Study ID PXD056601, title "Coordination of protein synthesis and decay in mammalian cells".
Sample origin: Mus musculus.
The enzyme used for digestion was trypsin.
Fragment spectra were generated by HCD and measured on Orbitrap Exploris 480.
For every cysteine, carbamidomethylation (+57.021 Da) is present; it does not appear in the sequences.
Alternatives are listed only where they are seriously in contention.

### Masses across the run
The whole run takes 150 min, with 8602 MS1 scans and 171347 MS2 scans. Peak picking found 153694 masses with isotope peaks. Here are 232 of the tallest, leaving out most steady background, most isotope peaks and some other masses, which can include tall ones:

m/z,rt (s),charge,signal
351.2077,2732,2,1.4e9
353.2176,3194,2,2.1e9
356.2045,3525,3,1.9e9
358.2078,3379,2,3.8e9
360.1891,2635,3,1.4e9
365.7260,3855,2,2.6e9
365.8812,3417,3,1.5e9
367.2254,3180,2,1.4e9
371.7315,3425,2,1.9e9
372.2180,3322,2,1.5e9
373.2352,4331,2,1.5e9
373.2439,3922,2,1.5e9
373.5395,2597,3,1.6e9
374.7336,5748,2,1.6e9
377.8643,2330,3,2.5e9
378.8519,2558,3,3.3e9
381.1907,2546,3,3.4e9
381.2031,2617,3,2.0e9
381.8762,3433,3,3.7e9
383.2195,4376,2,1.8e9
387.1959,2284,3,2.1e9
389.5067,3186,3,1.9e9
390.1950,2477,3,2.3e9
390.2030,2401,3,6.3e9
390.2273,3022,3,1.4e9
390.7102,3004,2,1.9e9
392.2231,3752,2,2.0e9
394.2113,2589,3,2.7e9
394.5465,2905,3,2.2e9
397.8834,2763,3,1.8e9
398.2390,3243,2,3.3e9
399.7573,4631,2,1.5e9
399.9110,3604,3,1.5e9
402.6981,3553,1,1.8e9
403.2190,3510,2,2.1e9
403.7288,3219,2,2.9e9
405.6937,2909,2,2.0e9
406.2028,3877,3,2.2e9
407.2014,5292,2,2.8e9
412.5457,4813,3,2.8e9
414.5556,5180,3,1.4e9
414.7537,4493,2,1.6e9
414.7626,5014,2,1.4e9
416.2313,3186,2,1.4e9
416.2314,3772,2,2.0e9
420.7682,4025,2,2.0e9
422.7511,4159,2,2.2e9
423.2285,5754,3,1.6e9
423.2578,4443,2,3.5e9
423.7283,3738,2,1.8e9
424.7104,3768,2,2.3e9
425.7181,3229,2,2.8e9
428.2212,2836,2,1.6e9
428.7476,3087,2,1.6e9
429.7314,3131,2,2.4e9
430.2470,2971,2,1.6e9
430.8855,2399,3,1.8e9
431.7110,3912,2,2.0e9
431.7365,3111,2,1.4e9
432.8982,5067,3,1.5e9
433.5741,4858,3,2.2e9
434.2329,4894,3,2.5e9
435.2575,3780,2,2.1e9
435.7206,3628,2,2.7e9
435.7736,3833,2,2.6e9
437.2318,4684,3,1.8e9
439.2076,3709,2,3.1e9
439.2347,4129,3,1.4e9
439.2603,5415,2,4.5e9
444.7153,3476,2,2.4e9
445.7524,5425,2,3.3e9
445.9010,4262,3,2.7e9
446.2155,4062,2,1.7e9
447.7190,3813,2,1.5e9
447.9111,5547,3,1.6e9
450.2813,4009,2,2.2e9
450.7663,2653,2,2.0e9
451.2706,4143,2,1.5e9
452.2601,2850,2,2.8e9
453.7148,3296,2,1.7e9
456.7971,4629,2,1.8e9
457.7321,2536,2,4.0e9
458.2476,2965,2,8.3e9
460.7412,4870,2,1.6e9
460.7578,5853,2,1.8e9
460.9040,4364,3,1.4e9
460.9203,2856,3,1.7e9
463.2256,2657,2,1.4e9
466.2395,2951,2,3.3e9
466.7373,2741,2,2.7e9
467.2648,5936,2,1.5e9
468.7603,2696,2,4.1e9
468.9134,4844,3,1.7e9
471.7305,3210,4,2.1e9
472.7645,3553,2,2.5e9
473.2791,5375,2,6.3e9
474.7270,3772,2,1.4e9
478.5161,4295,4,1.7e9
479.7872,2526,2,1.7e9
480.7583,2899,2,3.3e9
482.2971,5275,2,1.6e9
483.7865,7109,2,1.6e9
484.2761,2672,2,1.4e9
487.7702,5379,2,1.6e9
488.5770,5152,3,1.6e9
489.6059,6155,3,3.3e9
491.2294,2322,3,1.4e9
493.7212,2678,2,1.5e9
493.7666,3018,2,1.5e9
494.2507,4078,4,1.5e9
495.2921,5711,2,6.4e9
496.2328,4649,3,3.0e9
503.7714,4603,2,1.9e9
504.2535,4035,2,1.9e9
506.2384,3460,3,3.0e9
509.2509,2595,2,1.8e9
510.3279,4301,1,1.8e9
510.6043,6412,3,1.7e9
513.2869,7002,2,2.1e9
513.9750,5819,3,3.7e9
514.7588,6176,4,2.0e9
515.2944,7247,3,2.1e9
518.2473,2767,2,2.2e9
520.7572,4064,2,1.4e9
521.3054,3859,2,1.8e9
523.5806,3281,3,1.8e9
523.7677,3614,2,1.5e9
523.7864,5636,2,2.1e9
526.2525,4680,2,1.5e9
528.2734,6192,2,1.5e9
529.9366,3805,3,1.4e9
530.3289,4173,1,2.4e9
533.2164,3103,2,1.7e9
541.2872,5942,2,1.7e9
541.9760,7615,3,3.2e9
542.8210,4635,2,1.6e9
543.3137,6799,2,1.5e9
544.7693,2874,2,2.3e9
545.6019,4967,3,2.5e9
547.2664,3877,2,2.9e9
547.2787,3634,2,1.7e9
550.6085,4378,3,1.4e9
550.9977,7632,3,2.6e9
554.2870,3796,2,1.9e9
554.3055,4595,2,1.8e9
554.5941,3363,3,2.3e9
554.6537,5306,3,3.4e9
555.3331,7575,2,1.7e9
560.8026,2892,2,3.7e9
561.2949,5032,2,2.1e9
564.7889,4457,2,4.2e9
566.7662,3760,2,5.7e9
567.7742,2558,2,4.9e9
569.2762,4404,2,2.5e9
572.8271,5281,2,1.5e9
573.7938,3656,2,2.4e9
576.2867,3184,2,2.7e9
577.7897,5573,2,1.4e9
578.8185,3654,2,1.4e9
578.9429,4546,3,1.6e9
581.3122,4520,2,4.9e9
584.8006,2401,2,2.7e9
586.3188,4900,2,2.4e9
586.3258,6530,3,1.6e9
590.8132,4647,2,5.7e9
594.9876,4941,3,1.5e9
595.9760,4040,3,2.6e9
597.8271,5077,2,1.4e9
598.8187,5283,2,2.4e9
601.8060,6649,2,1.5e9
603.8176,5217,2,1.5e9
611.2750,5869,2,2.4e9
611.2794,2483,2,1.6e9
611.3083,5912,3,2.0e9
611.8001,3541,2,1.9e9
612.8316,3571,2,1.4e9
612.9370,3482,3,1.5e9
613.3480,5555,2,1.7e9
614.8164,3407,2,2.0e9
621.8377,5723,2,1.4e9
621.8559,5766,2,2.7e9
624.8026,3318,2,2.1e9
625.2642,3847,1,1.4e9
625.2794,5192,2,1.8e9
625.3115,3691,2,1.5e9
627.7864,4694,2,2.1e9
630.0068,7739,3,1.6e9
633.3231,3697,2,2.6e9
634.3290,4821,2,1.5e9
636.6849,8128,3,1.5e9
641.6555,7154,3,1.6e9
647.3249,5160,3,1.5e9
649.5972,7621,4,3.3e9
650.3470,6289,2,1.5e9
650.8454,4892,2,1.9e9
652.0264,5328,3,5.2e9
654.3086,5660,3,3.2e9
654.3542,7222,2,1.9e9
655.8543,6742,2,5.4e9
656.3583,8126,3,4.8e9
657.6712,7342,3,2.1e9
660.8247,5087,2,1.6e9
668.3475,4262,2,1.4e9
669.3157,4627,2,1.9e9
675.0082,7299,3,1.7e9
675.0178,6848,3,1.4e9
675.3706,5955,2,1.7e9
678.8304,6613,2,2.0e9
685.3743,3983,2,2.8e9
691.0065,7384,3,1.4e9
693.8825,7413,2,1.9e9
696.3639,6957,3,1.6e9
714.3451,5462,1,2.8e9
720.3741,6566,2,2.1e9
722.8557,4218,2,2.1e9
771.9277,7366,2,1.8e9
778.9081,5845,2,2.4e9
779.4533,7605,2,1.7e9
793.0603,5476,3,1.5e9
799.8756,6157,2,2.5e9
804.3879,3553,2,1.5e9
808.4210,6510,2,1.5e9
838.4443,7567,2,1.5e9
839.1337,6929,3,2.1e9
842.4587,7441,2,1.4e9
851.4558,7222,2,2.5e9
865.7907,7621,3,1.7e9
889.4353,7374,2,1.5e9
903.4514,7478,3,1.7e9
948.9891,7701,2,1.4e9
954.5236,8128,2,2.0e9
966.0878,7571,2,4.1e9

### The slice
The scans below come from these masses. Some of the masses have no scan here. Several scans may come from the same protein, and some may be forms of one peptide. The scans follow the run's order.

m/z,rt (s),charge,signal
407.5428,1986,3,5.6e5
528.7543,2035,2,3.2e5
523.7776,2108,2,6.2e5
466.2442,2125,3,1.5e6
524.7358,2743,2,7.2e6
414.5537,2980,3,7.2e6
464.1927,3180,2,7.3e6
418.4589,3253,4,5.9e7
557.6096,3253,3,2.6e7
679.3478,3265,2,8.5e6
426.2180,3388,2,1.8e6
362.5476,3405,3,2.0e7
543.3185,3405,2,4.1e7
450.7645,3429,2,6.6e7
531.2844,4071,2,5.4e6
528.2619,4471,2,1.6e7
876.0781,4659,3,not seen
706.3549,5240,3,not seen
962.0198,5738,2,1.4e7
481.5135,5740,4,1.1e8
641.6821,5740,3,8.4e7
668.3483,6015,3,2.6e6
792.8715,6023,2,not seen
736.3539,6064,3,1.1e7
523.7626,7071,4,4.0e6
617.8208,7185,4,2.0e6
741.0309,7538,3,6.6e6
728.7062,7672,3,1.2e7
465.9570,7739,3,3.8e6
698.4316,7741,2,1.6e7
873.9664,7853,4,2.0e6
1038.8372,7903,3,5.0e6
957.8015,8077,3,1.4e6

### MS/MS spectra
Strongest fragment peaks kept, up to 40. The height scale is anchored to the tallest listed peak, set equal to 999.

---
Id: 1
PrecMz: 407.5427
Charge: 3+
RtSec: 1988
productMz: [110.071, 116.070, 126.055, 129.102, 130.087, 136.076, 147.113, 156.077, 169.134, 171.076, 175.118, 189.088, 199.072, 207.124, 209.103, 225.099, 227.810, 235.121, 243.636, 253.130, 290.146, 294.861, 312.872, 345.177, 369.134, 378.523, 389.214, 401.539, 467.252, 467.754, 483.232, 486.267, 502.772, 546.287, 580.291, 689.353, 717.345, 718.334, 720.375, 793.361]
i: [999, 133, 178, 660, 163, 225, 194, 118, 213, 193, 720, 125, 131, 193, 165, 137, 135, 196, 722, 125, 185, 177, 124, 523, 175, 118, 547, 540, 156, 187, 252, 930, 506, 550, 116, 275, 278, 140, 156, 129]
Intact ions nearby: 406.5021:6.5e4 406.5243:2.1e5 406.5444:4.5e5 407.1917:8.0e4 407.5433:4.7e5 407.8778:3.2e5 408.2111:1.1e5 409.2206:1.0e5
Proposed peptide: ESAGRPHPVDR
Match confidence: 99%
From: Signal-induced proliferation-associated 1-like protein 3 (Sipa1l3, G3X9J0)
Annotated peaks:
110.071 imm. H
486.267 y4
243.636 y4^2+
175.118 y1
546.287 y10^2+
389.214 y3
401.539 precursor-18^3+
502.772 y9^2+
717.345 b7-18
483.232 b5-18
235.121 y4-17^2+
290.146 y2
720.375 y6
467.252 y8^2+
718.334 b7-17
199.072 b2-18
189.088 a2
580.291 b6-18

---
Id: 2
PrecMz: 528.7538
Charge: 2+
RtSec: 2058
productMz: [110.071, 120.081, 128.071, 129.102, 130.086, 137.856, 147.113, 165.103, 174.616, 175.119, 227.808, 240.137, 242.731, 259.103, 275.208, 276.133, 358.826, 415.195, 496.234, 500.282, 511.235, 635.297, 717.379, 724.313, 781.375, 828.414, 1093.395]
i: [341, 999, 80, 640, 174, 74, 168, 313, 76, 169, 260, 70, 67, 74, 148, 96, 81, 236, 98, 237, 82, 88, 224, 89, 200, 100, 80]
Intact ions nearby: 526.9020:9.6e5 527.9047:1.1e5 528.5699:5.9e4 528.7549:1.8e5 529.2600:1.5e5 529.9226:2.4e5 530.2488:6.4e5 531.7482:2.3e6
Proposed peptide: unknown

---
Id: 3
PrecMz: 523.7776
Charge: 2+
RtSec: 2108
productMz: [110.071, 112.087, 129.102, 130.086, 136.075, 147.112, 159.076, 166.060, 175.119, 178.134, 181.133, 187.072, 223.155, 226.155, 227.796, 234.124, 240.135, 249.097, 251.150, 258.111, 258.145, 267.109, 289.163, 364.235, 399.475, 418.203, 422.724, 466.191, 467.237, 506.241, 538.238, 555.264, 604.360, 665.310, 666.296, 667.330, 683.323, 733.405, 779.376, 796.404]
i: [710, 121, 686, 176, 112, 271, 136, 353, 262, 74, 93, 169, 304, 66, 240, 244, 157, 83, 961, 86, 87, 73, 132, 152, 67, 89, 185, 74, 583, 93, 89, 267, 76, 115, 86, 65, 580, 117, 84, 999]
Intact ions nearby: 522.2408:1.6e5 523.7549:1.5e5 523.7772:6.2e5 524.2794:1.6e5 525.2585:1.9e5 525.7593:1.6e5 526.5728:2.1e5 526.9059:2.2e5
Proposed peptide: LHLQHENR
Match confidence: 99%
From: Adenylate cyclase type 6 (Adcy6, Q01341)
Annotated peaks:
796.404 y6
251.150 b2
110.071 imm. H
467.237 y7^2+
683.323 y5
223.155 a2
555.264 y4
175.119 y1
364.235 b3
289.163 y2
112.087 imm. R-17
665.310 y5-18
418.203 y3
538.238 y4-17
666.296 y5-17
779.376 y6-17
249.097 internal HE-18
267.109 internal HE

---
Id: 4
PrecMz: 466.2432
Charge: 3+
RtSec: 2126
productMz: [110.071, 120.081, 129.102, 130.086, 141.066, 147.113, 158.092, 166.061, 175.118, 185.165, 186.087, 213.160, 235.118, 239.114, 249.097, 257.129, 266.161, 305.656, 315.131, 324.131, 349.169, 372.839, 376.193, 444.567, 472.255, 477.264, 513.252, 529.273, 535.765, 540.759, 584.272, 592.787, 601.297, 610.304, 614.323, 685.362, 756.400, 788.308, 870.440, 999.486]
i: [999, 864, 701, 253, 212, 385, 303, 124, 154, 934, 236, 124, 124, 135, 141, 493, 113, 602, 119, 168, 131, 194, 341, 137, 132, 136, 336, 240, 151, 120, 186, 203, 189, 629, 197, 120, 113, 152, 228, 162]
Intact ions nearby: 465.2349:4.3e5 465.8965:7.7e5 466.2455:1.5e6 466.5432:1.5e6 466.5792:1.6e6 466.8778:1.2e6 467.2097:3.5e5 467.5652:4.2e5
Proposed peptide: VINAENAAHKSDK
Match confidence: 99%
From: Signal-induced proliferation-associated 1-like protein 3 (Sipa1l3, G3X9J0)
Annotated peaks:
110.071 imm. H
185.165 a2
129.102 y1-18
147.113 y1
130.086 y1-17
870.440 y8
592.787 y11^2+
614.323 y5
584.272 y11-17^2+
999.486 y9
535.765 y10^2+
477.264 y4
349.169 y3
213.160 b2
685.362 y6
315.131 internal NAE
756.400 y7

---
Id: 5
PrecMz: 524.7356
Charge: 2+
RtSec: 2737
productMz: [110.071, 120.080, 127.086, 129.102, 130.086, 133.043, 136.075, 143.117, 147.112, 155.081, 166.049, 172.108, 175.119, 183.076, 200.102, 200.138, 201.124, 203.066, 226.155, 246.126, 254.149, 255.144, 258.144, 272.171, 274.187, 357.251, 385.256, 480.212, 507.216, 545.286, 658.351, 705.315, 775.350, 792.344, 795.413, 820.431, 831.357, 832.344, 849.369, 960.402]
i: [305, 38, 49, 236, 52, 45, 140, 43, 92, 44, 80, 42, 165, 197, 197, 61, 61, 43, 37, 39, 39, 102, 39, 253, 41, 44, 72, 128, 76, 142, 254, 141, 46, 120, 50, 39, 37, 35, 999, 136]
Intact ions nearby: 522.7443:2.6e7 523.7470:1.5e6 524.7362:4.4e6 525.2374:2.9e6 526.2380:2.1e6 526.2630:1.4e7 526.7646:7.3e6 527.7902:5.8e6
Proposed peptide: AQGSCCLPR
Match confidence: 99%
From: GH3 domain-containing protein (Ghdc, Q99J23)
Annotated peaks:
849.369 y7
272.171 y2
183.076 b2-17
200.102 b2
175.119 y1
545.286 y4
705.315 y5
960.402 y8-17
480.212 y8-18^2+
792.344 y6
255.144 y2-17
385.256 y3
133.043 imm. C(cam)
172.108 a2
831.357 y7-18
832.344 y7-17

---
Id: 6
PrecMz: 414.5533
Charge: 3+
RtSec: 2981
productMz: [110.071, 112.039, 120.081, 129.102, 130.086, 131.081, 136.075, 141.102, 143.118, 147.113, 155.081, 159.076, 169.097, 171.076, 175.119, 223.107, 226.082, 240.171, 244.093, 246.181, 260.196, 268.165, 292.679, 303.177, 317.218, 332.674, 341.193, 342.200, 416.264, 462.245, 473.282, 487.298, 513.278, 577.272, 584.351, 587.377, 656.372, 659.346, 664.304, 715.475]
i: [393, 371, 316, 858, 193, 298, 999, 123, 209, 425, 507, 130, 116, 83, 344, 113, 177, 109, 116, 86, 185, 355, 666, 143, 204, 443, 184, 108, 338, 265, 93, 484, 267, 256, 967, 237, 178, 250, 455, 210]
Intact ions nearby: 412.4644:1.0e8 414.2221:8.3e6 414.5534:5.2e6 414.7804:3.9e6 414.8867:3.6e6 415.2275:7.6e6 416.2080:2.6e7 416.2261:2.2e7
Proposed peptide: SANEAITTLHGK
Match confidence: 90%
From: RNA-binding protein 45 (Rbm45, Q8BHN5)
Annotated peaks:
129.102 y1-18
147.113 y1
110.071 imm. H
131.081 a2
130.086 y1-17
341.193 y3
656.372 y6
159.076 b2

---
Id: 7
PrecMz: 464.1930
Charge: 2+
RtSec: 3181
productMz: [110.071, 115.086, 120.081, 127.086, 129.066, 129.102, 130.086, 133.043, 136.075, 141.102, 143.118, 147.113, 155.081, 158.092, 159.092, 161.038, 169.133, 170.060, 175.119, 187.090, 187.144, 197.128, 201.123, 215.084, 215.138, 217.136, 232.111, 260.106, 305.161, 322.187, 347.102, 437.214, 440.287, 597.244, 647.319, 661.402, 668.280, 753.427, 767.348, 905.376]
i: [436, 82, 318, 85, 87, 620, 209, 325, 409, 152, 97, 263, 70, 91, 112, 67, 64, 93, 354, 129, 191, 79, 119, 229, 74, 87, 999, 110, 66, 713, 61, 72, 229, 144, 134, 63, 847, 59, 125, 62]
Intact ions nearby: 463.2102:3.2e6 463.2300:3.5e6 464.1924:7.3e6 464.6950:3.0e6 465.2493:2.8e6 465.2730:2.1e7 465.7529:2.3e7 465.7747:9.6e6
Proposed peptide: CVACDFR
Match confidence: 99%
From: Cilia- and flagella-associated protein 418 (Cfap418, Q3UJP5)
Annotated peaks:
232.111 a2
668.280 y5
322.187 y2
175.119 y1
133.043 a1
120.081 imm. F
597.244 y4
767.348 y6
260.106 b2
158.092 y1-17
437.214 y3
305.161 y2-17
347.102 internal ACD

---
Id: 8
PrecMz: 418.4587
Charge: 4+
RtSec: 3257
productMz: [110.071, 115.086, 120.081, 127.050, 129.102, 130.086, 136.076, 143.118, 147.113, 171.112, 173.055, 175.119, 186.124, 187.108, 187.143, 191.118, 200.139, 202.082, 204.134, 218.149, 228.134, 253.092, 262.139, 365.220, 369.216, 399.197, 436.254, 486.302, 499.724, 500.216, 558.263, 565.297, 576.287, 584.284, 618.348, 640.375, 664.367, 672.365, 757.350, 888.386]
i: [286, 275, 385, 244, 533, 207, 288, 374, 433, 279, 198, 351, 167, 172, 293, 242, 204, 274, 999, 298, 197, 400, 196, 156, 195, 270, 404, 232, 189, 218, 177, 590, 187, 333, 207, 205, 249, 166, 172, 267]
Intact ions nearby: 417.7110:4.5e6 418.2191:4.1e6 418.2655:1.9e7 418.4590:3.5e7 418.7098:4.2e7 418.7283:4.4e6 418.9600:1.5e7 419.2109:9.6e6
Proposed peptide: VAASNIVQMKDDHDK
Match confidence: 99%
From: Proteasome subunit beta type-2 (Psmb2, Q9R1P3)
Annotated peaks:
129.102 y1-18
147.113 y1
143.118 a2
110.071 imm. H
171.112 b2
399.197 y3
888.386 y7
500.216 y8-17^2+
130.086 y1-17
262.139 y2
499.724 y8-18^2+
558.263 y9^2+
757.350 y6

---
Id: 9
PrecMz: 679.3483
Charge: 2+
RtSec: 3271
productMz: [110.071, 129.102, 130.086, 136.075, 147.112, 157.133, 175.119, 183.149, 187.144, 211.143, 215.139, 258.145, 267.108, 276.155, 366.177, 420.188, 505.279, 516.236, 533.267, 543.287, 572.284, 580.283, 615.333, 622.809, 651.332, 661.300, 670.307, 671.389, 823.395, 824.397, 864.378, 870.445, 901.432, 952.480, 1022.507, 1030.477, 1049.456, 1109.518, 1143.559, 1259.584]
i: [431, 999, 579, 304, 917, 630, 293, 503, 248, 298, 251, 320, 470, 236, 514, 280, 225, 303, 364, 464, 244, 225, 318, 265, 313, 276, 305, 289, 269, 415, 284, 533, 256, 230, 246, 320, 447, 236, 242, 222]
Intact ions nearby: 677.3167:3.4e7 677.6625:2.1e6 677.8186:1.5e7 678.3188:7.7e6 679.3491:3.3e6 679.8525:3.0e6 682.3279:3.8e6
Proposed peptide: LTLEDDKPAAER
Match confidence: 99%
From: U3 small nucleolar RNA-associated protein 18 homolog (Utp18, Q5SSI6)
Annotated peaks:
543.287 y5
1030.477 y9
175.119 y1
671.389 y6
622.809 y11^2+
901.432 y8
215.139 b2
187.144 a2
572.284 b5
1143.559 y10

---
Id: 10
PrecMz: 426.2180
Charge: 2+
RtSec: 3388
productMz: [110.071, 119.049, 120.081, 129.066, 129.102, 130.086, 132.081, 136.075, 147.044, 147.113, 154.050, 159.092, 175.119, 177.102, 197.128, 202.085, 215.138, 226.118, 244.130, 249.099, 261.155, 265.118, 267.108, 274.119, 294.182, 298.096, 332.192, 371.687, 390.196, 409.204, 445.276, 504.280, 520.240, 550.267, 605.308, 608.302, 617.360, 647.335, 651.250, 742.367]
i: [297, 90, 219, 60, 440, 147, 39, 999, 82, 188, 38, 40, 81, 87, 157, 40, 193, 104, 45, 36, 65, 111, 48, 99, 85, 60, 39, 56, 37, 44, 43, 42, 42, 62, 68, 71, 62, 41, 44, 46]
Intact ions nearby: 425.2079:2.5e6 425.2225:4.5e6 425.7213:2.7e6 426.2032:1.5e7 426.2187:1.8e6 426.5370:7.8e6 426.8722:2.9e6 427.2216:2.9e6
Proposed peptide: KDISM[Oxidation]NK
Match confidence: 60%
Lower-ranked matches: something unlisted, probability 40%
Annotated peaks:
129.102 y1-18
147.113 y1
130.086 y1-17
226.118 b2-18
608.302 y5
261.155 y2
244.130 b2
Another precursor seems to contribute: YEIEHCLANK, charge 3, m/z 426.20; its peaks: y3 332.192, y4 445.276, y5 605.308, y6 742.367

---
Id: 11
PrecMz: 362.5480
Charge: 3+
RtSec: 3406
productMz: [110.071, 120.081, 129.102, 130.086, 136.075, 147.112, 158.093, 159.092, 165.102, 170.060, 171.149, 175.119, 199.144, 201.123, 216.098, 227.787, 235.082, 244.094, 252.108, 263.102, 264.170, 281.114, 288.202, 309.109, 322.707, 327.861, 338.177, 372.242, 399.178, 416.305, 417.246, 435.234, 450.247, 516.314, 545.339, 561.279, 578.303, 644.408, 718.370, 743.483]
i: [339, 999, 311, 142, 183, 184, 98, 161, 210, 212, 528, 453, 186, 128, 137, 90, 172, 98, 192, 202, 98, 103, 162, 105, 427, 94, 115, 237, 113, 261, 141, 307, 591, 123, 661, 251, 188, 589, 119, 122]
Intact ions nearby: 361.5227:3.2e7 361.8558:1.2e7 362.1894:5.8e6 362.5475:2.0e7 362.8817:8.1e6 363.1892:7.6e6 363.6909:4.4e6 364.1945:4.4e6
Proposed peptide: NEVVVELRK
Match confidence: 99%
From: Importin subunit alpha-3 (Kpna4, O35343)
Annotated peaks:
545.339 y4
644.408 y5
322.707 y5^2+
129.102 y1-18
372.242 y6^2+
147.112 y1
130.086 y1-17
216.098 a2
743.483 y6
264.170 y4-18^2+
244.094 b2

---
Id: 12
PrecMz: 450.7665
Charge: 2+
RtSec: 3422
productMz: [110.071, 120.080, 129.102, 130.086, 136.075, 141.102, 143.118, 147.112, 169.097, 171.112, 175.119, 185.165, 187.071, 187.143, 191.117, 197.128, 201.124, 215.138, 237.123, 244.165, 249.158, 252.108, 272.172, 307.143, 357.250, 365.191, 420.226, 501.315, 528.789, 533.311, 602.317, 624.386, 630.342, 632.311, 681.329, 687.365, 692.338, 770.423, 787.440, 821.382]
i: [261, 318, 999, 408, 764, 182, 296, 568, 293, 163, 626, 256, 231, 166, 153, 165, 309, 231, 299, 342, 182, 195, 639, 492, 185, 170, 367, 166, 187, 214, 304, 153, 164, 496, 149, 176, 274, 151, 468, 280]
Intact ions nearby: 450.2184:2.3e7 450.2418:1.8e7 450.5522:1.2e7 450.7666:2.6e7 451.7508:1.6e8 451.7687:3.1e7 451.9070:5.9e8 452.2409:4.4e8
Proposed peptide: LGQTLNVR
Match confidence: 98%
From: GH3 domain-containing protein (Ghdc, Q99J23)
Annotated peaks:
175.119 y1
787.440 y7
143.118 a2
501.315 y4
171.112 b2
770.423 y7-17

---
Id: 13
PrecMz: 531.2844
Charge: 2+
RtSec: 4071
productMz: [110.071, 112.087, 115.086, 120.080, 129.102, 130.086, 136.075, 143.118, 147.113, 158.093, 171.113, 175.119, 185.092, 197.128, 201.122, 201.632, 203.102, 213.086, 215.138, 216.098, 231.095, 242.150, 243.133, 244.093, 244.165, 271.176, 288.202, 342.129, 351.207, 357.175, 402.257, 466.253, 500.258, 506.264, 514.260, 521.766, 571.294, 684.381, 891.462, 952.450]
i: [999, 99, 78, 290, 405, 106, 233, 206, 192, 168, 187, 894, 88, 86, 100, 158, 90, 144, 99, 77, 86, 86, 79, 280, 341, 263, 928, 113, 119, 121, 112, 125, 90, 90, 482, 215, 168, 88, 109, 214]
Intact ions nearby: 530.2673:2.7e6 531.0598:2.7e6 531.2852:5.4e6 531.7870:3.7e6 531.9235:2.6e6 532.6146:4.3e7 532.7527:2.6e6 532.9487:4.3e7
Proposed peptide: VAASNIVQ[Deamidated]MK
Match confidence: 60%
Lower-ranked matches: something unlisted, probability 40%
From: Proteasome subunit beta type-2 (Psmb2, Q9R1P3), if the peptide is right
Annotated peaks:
129.102 y1-18
143.118 a2
147.113 y1
171.113 b2
891.462 y8
130.086 y1-17
506.264 y4
242.150 b3

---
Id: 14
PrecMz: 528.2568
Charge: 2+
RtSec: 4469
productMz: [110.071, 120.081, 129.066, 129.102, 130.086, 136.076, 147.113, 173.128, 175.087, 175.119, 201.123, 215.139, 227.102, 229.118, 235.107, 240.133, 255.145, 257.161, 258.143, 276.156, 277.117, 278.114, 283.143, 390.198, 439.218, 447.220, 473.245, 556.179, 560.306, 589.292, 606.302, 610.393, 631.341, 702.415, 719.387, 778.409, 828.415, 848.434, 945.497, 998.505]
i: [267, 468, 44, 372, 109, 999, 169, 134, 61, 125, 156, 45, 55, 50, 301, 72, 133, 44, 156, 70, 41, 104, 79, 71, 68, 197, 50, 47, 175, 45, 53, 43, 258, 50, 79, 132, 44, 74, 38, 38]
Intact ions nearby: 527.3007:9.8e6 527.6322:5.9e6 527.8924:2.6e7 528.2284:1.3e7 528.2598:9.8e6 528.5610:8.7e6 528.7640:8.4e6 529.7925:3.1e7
Proposed peptide: GGYFALGNEK
Match confidence: 90%
From: U3 small nucleolar RNA-associated protein 18 homolog (Utp18, Q5SSI6)
Annotated peaks:
136.076 imm. Y
120.081 imm. F
129.102 y1-18
631.341 y6
447.220 y4
560.306 y5
147.113 y1
258.143 y2-18
778.409 y7
130.086 y1-17
278.114 b3
390.198 y3
276.156 y2

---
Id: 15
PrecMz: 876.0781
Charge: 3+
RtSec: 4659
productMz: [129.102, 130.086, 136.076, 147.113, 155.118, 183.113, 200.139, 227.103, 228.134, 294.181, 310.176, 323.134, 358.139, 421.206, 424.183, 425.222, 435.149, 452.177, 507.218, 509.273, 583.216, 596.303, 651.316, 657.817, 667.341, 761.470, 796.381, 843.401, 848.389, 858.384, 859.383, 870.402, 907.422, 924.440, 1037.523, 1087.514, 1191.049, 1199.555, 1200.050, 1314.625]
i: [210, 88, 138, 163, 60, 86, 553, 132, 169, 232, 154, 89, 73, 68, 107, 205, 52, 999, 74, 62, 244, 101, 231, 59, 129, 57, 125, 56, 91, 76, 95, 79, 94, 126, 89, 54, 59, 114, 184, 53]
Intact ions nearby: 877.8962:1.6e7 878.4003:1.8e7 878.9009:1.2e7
Proposed peptide: NLSEENRDKLDNCLQEASAQYK picked at isotope +1
Match confidence: 95%
From: GH3 domain-containing protein (Ghdc, Q99J23)
Annotated peaks:
200.139 a2
129.102 y1-18
1200.050 y20^2+ M+1
228.134 b2
147.113 y1
310.176 y2
136.076 imm. Y
667.341 y6
924.440 y8
796.381 y7
1199.555 y20^2+
596.303 y5
907.422 y8-17
1037.523 y9
130.086 y1-17
421.206 y3-17
509.273 y4
657.817 b11^2+
1191.049 y20-17^2+
843.401 b7
1314.625 b11

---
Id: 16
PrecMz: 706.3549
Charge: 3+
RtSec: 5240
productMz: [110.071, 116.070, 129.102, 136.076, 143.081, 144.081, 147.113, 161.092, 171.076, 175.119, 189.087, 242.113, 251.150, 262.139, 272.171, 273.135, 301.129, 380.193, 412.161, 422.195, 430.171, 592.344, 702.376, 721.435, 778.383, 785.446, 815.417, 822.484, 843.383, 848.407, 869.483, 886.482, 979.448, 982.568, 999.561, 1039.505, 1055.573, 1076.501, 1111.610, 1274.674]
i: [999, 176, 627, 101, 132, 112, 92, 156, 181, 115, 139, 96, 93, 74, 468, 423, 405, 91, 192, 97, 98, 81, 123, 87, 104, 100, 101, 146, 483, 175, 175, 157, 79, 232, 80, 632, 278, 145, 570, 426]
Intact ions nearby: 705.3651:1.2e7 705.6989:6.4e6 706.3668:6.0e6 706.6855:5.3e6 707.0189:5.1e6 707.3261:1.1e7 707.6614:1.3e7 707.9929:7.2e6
Proposed peptide: unknown

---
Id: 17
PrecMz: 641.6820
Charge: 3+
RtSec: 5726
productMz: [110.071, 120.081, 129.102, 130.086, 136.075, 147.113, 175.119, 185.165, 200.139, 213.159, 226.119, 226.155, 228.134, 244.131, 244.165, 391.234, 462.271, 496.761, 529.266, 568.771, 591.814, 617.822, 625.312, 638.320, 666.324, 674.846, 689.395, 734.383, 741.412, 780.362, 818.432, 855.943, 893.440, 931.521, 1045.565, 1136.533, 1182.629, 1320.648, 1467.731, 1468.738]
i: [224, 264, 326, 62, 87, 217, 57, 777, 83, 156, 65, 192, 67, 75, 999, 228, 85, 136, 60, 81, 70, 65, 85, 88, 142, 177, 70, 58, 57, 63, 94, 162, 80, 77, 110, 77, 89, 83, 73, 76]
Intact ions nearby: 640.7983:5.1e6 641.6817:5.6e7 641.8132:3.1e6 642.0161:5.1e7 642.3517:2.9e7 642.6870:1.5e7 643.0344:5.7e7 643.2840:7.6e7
Proposed peptide: VIDKDGIHNLENIAFPK
Match confidence: 99%
From: Proteasome subunit beta type-2 (Psmb2, Q9R1P3)
Annotated peaks:
244.165 y2
185.165 a2
129.102 y1-18
120.081 imm. F
391.234 y3
110.071 imm. H
147.113 y1
226.155 y2-18
674.846 b12^2+
855.943 y15^2+
213.159 b2
666.324 b12-17^2+
496.761 b9^2+
1045.565 y9
818.432 y7
1182.629 y10
462.271 y4
200.139 internal NL-28
931.521 y8
244.131 internal DK
591.814 y10^2+
689.395 y6
228.134 internal NL
617.822 b11^2+
130.086 y1-17
734.383 y13^2+
741.412 b7

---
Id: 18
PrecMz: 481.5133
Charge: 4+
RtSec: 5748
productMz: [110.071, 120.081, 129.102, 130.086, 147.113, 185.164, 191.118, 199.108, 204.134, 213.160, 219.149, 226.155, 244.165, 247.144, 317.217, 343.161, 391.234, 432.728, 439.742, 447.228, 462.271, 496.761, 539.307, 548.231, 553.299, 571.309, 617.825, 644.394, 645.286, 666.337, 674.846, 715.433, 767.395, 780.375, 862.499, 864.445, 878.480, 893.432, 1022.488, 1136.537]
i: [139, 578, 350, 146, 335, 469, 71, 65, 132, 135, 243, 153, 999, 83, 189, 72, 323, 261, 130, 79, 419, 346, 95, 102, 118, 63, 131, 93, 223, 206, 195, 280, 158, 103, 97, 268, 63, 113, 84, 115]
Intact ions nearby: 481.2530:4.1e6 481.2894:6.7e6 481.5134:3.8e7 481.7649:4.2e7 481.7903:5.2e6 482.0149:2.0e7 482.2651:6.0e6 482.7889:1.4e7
Same neutral mass as scan 17, at another charge and at about the same time. Shared peaks include that scan's b2, b9^2+, b11^2+, b12^2+, y1, y2, y3 and y4.
Proposed peptide: VIDKDGIHNLENIAFPK
Match confidence: 99%
From: Proteasome subunit beta type-2 (Psmb2, Q9R1P3)
Annotated peaks:
244.165 y2
120.081 imm. F
185.164 a2
462.271 y4
129.102 y1-18
496.761 b9^2+
147.113 y1
391.234 y3
666.337 b12-17^2+
674.846 b12^2+
226.155 y2-18
130.086 y1-17
110.071 imm. H
213.160 b2
617.825 b11^2+
439.742 b8^2+
553.299 b10^2+
571.309 b5
878.480 b8

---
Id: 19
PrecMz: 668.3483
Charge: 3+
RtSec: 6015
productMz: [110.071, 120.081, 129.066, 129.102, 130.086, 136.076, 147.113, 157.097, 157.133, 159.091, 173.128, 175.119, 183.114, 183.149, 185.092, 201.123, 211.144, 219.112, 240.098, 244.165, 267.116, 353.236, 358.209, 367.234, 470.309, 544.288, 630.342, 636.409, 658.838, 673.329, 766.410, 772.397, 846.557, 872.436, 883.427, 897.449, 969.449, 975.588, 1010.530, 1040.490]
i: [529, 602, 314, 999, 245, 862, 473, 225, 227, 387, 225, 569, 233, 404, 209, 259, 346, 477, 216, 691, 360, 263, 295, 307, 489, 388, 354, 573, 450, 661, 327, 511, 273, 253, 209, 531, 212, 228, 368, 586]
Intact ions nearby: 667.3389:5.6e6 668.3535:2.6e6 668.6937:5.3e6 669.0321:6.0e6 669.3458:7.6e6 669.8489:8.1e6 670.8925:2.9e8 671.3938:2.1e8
Proposed peptide: LGDVVQVVGTYNQCPVVR
Match confidence: 60%
Lower-ranked matches: something unlisted, probability 40%
From: GH3 domain-containing protein (Ghdc, Q99J23), if the peptide is right
Annotated peaks:
136.076 imm. Y
175.119 y1
470.309 y4
630.342 y5
872.436 y7
Another precursor seems to contribute: SPLKPLPLEEQVEWNPK, charge 3, m/z 668.70; its peaks: y1 147.113, b2 185.092, y2 244.165, y3 358.209, y4 544.288, b6 636.409, y5 673.329, y6 772.397, b9 975.588

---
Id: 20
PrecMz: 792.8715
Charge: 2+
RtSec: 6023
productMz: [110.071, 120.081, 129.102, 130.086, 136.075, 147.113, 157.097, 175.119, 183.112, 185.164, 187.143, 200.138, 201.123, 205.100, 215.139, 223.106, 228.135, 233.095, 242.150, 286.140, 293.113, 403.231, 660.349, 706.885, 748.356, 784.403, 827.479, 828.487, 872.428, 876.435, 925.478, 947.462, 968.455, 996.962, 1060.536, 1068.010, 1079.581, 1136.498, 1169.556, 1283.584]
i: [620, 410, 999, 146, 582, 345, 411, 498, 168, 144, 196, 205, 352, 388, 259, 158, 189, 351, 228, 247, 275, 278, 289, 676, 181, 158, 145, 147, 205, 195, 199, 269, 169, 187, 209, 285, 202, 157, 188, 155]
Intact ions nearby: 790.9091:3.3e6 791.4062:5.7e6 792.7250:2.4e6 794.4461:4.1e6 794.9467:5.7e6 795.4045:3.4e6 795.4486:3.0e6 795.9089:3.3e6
Proposed peptide: TMYELACDVVAANK
Match confidence: 90%
From: Protein arginine N-methyltransferase 9 (Prmt9, Q3U3W5)
Annotated peaks:
129.102 y1-18
136.075 imm. Y
205.100 a2
233.095 b2
147.113 y1
403.231 y4
947.462 y9
242.150 internal VAA
1060.536 y10
130.086 y1-17

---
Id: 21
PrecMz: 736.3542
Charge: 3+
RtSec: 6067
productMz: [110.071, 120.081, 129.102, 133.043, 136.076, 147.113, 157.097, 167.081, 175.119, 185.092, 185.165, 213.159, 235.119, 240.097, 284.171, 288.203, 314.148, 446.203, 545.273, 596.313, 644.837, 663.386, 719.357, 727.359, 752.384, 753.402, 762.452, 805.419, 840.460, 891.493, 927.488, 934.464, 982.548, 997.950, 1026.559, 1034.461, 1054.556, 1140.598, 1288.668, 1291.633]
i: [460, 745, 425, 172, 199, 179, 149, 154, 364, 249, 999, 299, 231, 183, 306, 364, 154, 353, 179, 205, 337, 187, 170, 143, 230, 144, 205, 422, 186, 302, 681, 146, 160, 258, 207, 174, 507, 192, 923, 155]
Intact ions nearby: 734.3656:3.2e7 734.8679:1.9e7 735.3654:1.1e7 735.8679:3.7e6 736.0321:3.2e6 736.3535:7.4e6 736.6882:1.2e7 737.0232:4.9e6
Proposed peptide: VLDSCEGSAPHYEVFVELR
Match confidence: 99%
From: GH3 domain-containing protein (Ghdc, Q99J23)
Annotated peaks:
185.165 a2
1288.668 y10
120.081 imm. F
1054.556 y8
110.071 imm. H
175.119 y1
288.203 y2
644.837 y10^2+
891.493 y7
213.159 b2
997.950 y17^2+
235.119 internal PH
752.384 y13^2+
596.313 y9^2+
762.452 y6
136.076 imm. Y
663.386 y5
133.043 imm. C(cam)

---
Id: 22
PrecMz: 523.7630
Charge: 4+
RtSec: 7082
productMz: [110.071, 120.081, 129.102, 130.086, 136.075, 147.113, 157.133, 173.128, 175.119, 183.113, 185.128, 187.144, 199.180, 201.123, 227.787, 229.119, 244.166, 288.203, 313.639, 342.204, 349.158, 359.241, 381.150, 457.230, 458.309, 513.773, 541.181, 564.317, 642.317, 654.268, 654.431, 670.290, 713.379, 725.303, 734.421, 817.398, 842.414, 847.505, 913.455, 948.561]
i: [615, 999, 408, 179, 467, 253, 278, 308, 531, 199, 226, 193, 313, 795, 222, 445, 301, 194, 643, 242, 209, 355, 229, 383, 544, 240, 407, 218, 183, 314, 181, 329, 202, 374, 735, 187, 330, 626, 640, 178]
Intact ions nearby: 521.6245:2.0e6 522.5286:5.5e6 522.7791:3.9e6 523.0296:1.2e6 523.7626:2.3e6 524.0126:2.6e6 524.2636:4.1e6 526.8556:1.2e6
Proposed peptide: DQHCIALDLIAEANHFPK
Match confidence: 99%
From: Protein arginine N-methyltransferase 9 (Prmt9, Q3U3W5)
Annotated peaks:
120.081 imm. F
913.455 y8
110.071 imm. H
129.102 y1-18
541.181 b4
457.230 y8^2+
725.303 b6
842.414 y7
654.268 b5
244.166 y2
147.113 y1
342.204 internal LDL
513.773 y9^2+
381.150 b3
713.379 y6
130.086 y1-17

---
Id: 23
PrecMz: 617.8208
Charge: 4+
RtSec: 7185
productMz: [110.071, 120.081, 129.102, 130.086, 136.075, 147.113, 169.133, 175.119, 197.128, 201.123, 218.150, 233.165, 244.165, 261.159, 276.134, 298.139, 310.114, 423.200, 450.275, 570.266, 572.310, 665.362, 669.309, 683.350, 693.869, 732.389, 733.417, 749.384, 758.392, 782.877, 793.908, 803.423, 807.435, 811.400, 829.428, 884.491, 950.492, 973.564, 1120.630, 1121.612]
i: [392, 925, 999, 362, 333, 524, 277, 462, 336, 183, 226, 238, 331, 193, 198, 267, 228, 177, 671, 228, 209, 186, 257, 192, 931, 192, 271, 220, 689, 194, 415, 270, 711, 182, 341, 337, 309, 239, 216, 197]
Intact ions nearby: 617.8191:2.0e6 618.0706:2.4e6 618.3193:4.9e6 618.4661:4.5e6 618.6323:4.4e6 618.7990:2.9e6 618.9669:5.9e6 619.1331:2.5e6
Proposed peptide: GDHIFLQAAEGSVEDIRDIVQR
Match confidence: 99%
From: Signal-induced proliferation-associated 1-like protein 3 (Sipa1l3, G3X9J0)
Annotated peaks:
693.869 y12^2+
120.081 imm. F
758.392 y13^2+
450.275 y7^2+
175.119 y1
793.908 y14^2+
110.071 imm. H
829.428 y15^2+
233.165 internal IF-28
310.114 b3
570.266 b5
749.384 y13-18^2+
572.310 y9^2+
261.159 internal IF
683.350 b6
665.362 y11^2+
423.200 b4

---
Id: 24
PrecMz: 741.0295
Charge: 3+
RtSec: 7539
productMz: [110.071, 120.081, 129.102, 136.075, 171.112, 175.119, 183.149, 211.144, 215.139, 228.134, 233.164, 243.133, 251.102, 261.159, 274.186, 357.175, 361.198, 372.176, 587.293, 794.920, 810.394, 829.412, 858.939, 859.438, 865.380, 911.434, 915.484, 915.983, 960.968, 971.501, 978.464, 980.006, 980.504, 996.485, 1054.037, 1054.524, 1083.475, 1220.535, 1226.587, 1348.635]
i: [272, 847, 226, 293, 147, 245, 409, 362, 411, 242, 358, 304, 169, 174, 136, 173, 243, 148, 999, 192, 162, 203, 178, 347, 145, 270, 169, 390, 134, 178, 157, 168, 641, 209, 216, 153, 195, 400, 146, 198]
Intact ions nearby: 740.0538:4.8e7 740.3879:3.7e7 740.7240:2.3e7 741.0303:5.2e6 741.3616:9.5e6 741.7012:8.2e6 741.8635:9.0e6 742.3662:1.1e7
Proposed peptide: IPLLCNFHTFLYDPEWR
Match confidence: 90%
From: Squalene synthase (Fdft1, P53798)
Annotated peaks:
587.293 y4
120.081 imm. F
183.149 a2
211.144 b2
136.075 imm. Y
110.071 imm. H
175.119 y1
361.198 y2
978.464 y7
1226.587 y9
865.380 y6

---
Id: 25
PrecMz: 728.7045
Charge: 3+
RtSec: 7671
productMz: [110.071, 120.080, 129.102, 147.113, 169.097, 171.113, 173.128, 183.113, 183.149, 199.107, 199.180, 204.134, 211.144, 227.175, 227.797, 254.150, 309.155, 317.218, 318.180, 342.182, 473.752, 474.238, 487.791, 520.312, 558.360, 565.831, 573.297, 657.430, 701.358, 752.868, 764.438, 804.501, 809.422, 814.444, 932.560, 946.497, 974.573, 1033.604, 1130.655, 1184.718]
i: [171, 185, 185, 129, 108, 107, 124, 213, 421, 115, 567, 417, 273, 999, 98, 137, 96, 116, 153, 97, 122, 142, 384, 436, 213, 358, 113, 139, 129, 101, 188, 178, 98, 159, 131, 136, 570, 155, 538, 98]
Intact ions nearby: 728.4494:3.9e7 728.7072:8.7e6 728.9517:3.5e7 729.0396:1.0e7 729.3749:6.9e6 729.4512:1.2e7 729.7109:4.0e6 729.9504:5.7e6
Proposed peptide: no reliable match
Part of the spectrum fits: ILVPTQFVGAIIGK, charge 2, m/z 728.44; its peaks: y1 147.113, y2 204.134, b2 227.175, y3 317.218, y6 558.360, y7 657.430, y8 804.501, y9 932.560, y10 1033.604, y11 1130.655

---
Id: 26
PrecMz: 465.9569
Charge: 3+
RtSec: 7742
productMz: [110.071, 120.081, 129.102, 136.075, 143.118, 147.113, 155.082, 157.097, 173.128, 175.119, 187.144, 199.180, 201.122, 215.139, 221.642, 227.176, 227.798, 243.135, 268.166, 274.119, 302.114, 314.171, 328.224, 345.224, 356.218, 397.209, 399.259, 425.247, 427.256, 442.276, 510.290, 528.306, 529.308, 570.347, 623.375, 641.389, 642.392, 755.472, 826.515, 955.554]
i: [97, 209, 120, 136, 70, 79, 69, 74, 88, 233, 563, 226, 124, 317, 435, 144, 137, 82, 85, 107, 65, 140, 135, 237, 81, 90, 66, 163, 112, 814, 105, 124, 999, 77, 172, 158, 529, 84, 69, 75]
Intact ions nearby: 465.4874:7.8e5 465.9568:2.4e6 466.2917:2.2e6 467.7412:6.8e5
Proposed peptide: TLLLEALISPGLR
Match confidence: 99%
From: GH3 domain-containing protein (Ghdc, Q99J23)
Annotated peaks:
529.308 y5
442.276 y4
187.144 a2
642.392 y6
221.642 y4^2+
215.139 b2
345.224 y3
175.119 y1
199.180 internal LL-28
623.375 b6-18
425.247 y4-17
641.389 b6
227.176 internal LL
314.171 internal LEA
328.224 b3
201.122 internal IS
427.256 internal LLEA
173.128 internal IS-28
268.166 internal PGL
755.472 y7
243.135 internal LE
356.218 internal LLE
570.347 b5
955.554 y9
826.515 y8
155.082 internal PG

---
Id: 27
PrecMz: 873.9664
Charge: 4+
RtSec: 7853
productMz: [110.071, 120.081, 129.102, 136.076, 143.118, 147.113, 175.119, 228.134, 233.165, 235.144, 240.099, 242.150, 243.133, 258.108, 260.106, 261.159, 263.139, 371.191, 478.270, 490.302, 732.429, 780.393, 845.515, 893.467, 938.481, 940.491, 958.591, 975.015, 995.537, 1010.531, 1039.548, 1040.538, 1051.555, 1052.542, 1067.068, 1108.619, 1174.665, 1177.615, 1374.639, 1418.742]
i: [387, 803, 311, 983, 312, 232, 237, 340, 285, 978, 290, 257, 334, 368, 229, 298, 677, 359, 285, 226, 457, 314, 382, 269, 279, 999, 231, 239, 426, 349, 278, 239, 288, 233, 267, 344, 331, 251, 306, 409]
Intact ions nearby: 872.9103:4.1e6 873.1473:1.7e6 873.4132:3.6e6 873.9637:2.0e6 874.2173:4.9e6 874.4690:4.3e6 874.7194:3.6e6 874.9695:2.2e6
Proposed peptide: YVLEQFLQQELLINITEHELVPEHVVMTK
Match confidence: 90%
From: DNA-directed RNA polymerases I, II, and III subunit RPABC1 (Polr2e, Q80UW8)
Annotated peaks:
940.491 y8
136.076 imm. Y
235.144 a2
120.081 imm. F
263.139 b2
1418.742 y12
110.071 imm. H
258.108 internal EQ
371.191 internal LEQ
243.133 internal LE
780.393 b6
129.102 y1-18
261.159 internal FL
240.099 internal EQ-18
1051.555 y18^2+
233.165 internal FL-28
478.270 y4
938.481 y16^2+
1039.548 y9
893.467 b7
242.150 internal LQ
147.113 y1
Another precursor seems to contribute: GLGTDEDTLIEILTTR, charge 2, m/z 873.96; its peaks: y1 175.119, b3 228.134, y6 732.429, y8 958.591, y10 1174.665

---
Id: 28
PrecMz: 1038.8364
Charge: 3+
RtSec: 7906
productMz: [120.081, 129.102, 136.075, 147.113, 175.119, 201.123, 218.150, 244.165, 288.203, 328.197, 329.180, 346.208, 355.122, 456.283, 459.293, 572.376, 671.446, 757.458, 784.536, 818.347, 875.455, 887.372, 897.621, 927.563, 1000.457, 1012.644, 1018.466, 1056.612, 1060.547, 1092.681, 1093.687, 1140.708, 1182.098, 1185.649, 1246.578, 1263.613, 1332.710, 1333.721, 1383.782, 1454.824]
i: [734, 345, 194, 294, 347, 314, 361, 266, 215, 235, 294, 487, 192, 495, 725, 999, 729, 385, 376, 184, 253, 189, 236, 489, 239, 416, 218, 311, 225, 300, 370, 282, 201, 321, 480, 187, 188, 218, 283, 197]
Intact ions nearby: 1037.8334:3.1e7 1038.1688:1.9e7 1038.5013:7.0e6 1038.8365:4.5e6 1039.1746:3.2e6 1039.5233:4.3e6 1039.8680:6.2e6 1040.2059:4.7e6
Proposed peptide: DKIVPFYSGGNCVTDEFEEGIQDIILR
Match confidence: 90%
From: BAG family molecular chaperone regulator 5 (Bag5, Q8CI32)
Annotated peaks:
120.081 imm. F
456.283 b4
927.563 y8
757.458 y6
175.119 y1
1185.649 y10
1056.612 y9
1333.721 y11 M+1
288.203 y2
136.075 imm. Y
1332.710 y11

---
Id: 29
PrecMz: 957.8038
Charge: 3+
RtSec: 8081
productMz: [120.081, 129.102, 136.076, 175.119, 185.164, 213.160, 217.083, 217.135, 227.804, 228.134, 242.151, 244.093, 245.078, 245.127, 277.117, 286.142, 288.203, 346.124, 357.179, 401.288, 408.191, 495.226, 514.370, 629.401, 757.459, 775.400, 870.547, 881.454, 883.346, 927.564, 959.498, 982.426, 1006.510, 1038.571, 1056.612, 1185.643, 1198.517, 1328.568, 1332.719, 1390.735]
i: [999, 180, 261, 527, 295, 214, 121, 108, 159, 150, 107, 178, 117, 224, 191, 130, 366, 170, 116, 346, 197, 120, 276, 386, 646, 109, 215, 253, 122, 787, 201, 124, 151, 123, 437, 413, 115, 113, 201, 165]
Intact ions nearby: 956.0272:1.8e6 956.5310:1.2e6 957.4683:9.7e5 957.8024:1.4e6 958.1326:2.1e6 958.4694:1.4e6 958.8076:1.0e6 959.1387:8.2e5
Relative to scan 28, this peptide measures about 243.10 Da lighter. Recurring here: scan 28's y1, y2, y6, y8, y9, y10 and y11.
Proposed peptide: IVPFYSGGNCVTDEFEEGIQDIILR
Match confidence: 99%
From: BAG family molecular chaperone regulator 5 (Bag5, Q8CI32)
Annotated peaks:
120.081 imm. F
927.564 y8
757.459 y6
175.119 y1
1056.612 y9
1185.643 y10
629.401 y5
288.203 y2
401.288 y3
185.164 a2
514.370 y4
136.076 imm. Y
245.127 internal PF
870.547 y7
213.160 b2
1332.719 y11
408.191 internal PFY
277.117 internal EF
244.093 internal QD
346.124 internal TDE
217.083 internal TD
495.226 internal PFYS
245.078 internal DE
357.179 internal IQD
217.135 internal PF-28
242.151 internal IQ

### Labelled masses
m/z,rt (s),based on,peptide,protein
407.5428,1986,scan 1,ESAGRPHPVDR,Sipa1l3
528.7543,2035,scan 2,unknown,-
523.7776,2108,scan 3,LHLQHENR,Adcy6
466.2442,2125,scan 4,VINAENAAHKSDK,Sipa1l3
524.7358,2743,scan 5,AQGSCCLPR,Ghdc
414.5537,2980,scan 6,SANEAITTLHGK,Rbm45
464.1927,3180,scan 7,CVACDFR,Cfap418
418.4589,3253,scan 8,VAASNIVQMKDDHDK,Psmb2
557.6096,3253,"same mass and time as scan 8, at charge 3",VAASNIVQMKDDHDK,Psmb2
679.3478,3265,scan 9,LTLEDDKPAAER,Utp18
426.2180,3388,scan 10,KDISM[Oxidation]NK (uncertain),-
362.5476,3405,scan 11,NEVVVELRK,Kpna4
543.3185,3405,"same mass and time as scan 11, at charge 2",NEVVVELRK,Kpna4
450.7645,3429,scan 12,LGQTLNVR,Ghdc
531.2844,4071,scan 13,VAASNIVQ[Deamidated]MK (uncertain),"Psmb2, if the peptide is right"
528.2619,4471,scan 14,GGYFALGNEK,Utp18
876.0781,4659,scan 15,NLSEENRDKLDNCLQEASAQYK picked at isotope +1,Ghdc
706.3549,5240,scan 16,unknown,-
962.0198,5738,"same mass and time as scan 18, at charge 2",VIDKDGIHNLENIAFPK,Psmb2
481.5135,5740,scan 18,VIDKDGIHNLENIAFPK,Psmb2
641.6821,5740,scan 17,VIDKDGIHNLENIAFPK,Psmb2
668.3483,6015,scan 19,LGDVVQVVGTYNQCPVVR (uncertain),"Ghdc, if the peptide is right"
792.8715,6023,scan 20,TMYELACDVVAANK,Prmt9
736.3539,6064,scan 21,VLDSCEGSAPHYEVFVELR,Ghdc
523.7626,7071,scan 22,DQHCIALDLIAEANHFPK,Prmt9
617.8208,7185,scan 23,GDHIFLQAAEGSVEDIRDIVQR,Sipa1l3
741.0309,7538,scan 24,IPLLCNFHTFLYDPEWR,Fdft1
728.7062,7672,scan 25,unknown,-
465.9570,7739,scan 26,TLLLEALISPGLR,Ghdc
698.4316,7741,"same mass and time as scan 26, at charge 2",TLLLEALISPGLR,Ghdc
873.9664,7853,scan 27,YVLEQFLQQELLINITEHELVPEHVVMTK,Polr2e
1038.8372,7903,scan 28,DKIVPFYSGGNCVTDEFEEGIQDIILR,Bag5
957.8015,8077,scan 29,IVPFYSGGNCVTDEFEEGIQDIILR,Bag5

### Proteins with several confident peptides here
- Scans 1, 4 and 23: 3 peptides of Signal-induced proliferation-associated 1-like protein 3 (Sipa1l3, G3X9J0). These scans cover residues 794-806, 927-948 and 1343-1353 of its 1776 residues.
- Scans 5, 12, 15, 21 and 26: 5 peptides of GH3 domain-containing protein (Ghdc, Q99J23). These scans cover residues 78-86, 185-197, 387-394, 429-447 and 451-472 of its 532 residues. Scan 19 may belong here too.
- Scans 8, 17 and 18: 2 peptides of Proteasome subunit beta type-2 (Psmb2, Q9R1P3). These scans cover residues 20-34 and 182-198 of its 201 residues. Scan 13 may belong here too.
- Scans 9 and 14: 2 peptides of U3 small nucleolar RNA-associated protein 18 homolog (Utp18, Q5SSI6). These scans cover residues 72-83 and 529-538 of its 552 residues.
- Scans 20 and 22: 2 peptides of Protein arginine N-methyltransferase 9 (Prmt9, Q3U3W5). These scans cover residues 211-224 and 614-631 of its 846 residues.
- Scans 28 and 29: 2 peptides of BAG family molecular chaperone regulator 5 (Bag5, Q8CI32). These scans cover residues 107-133 of its 447 residues.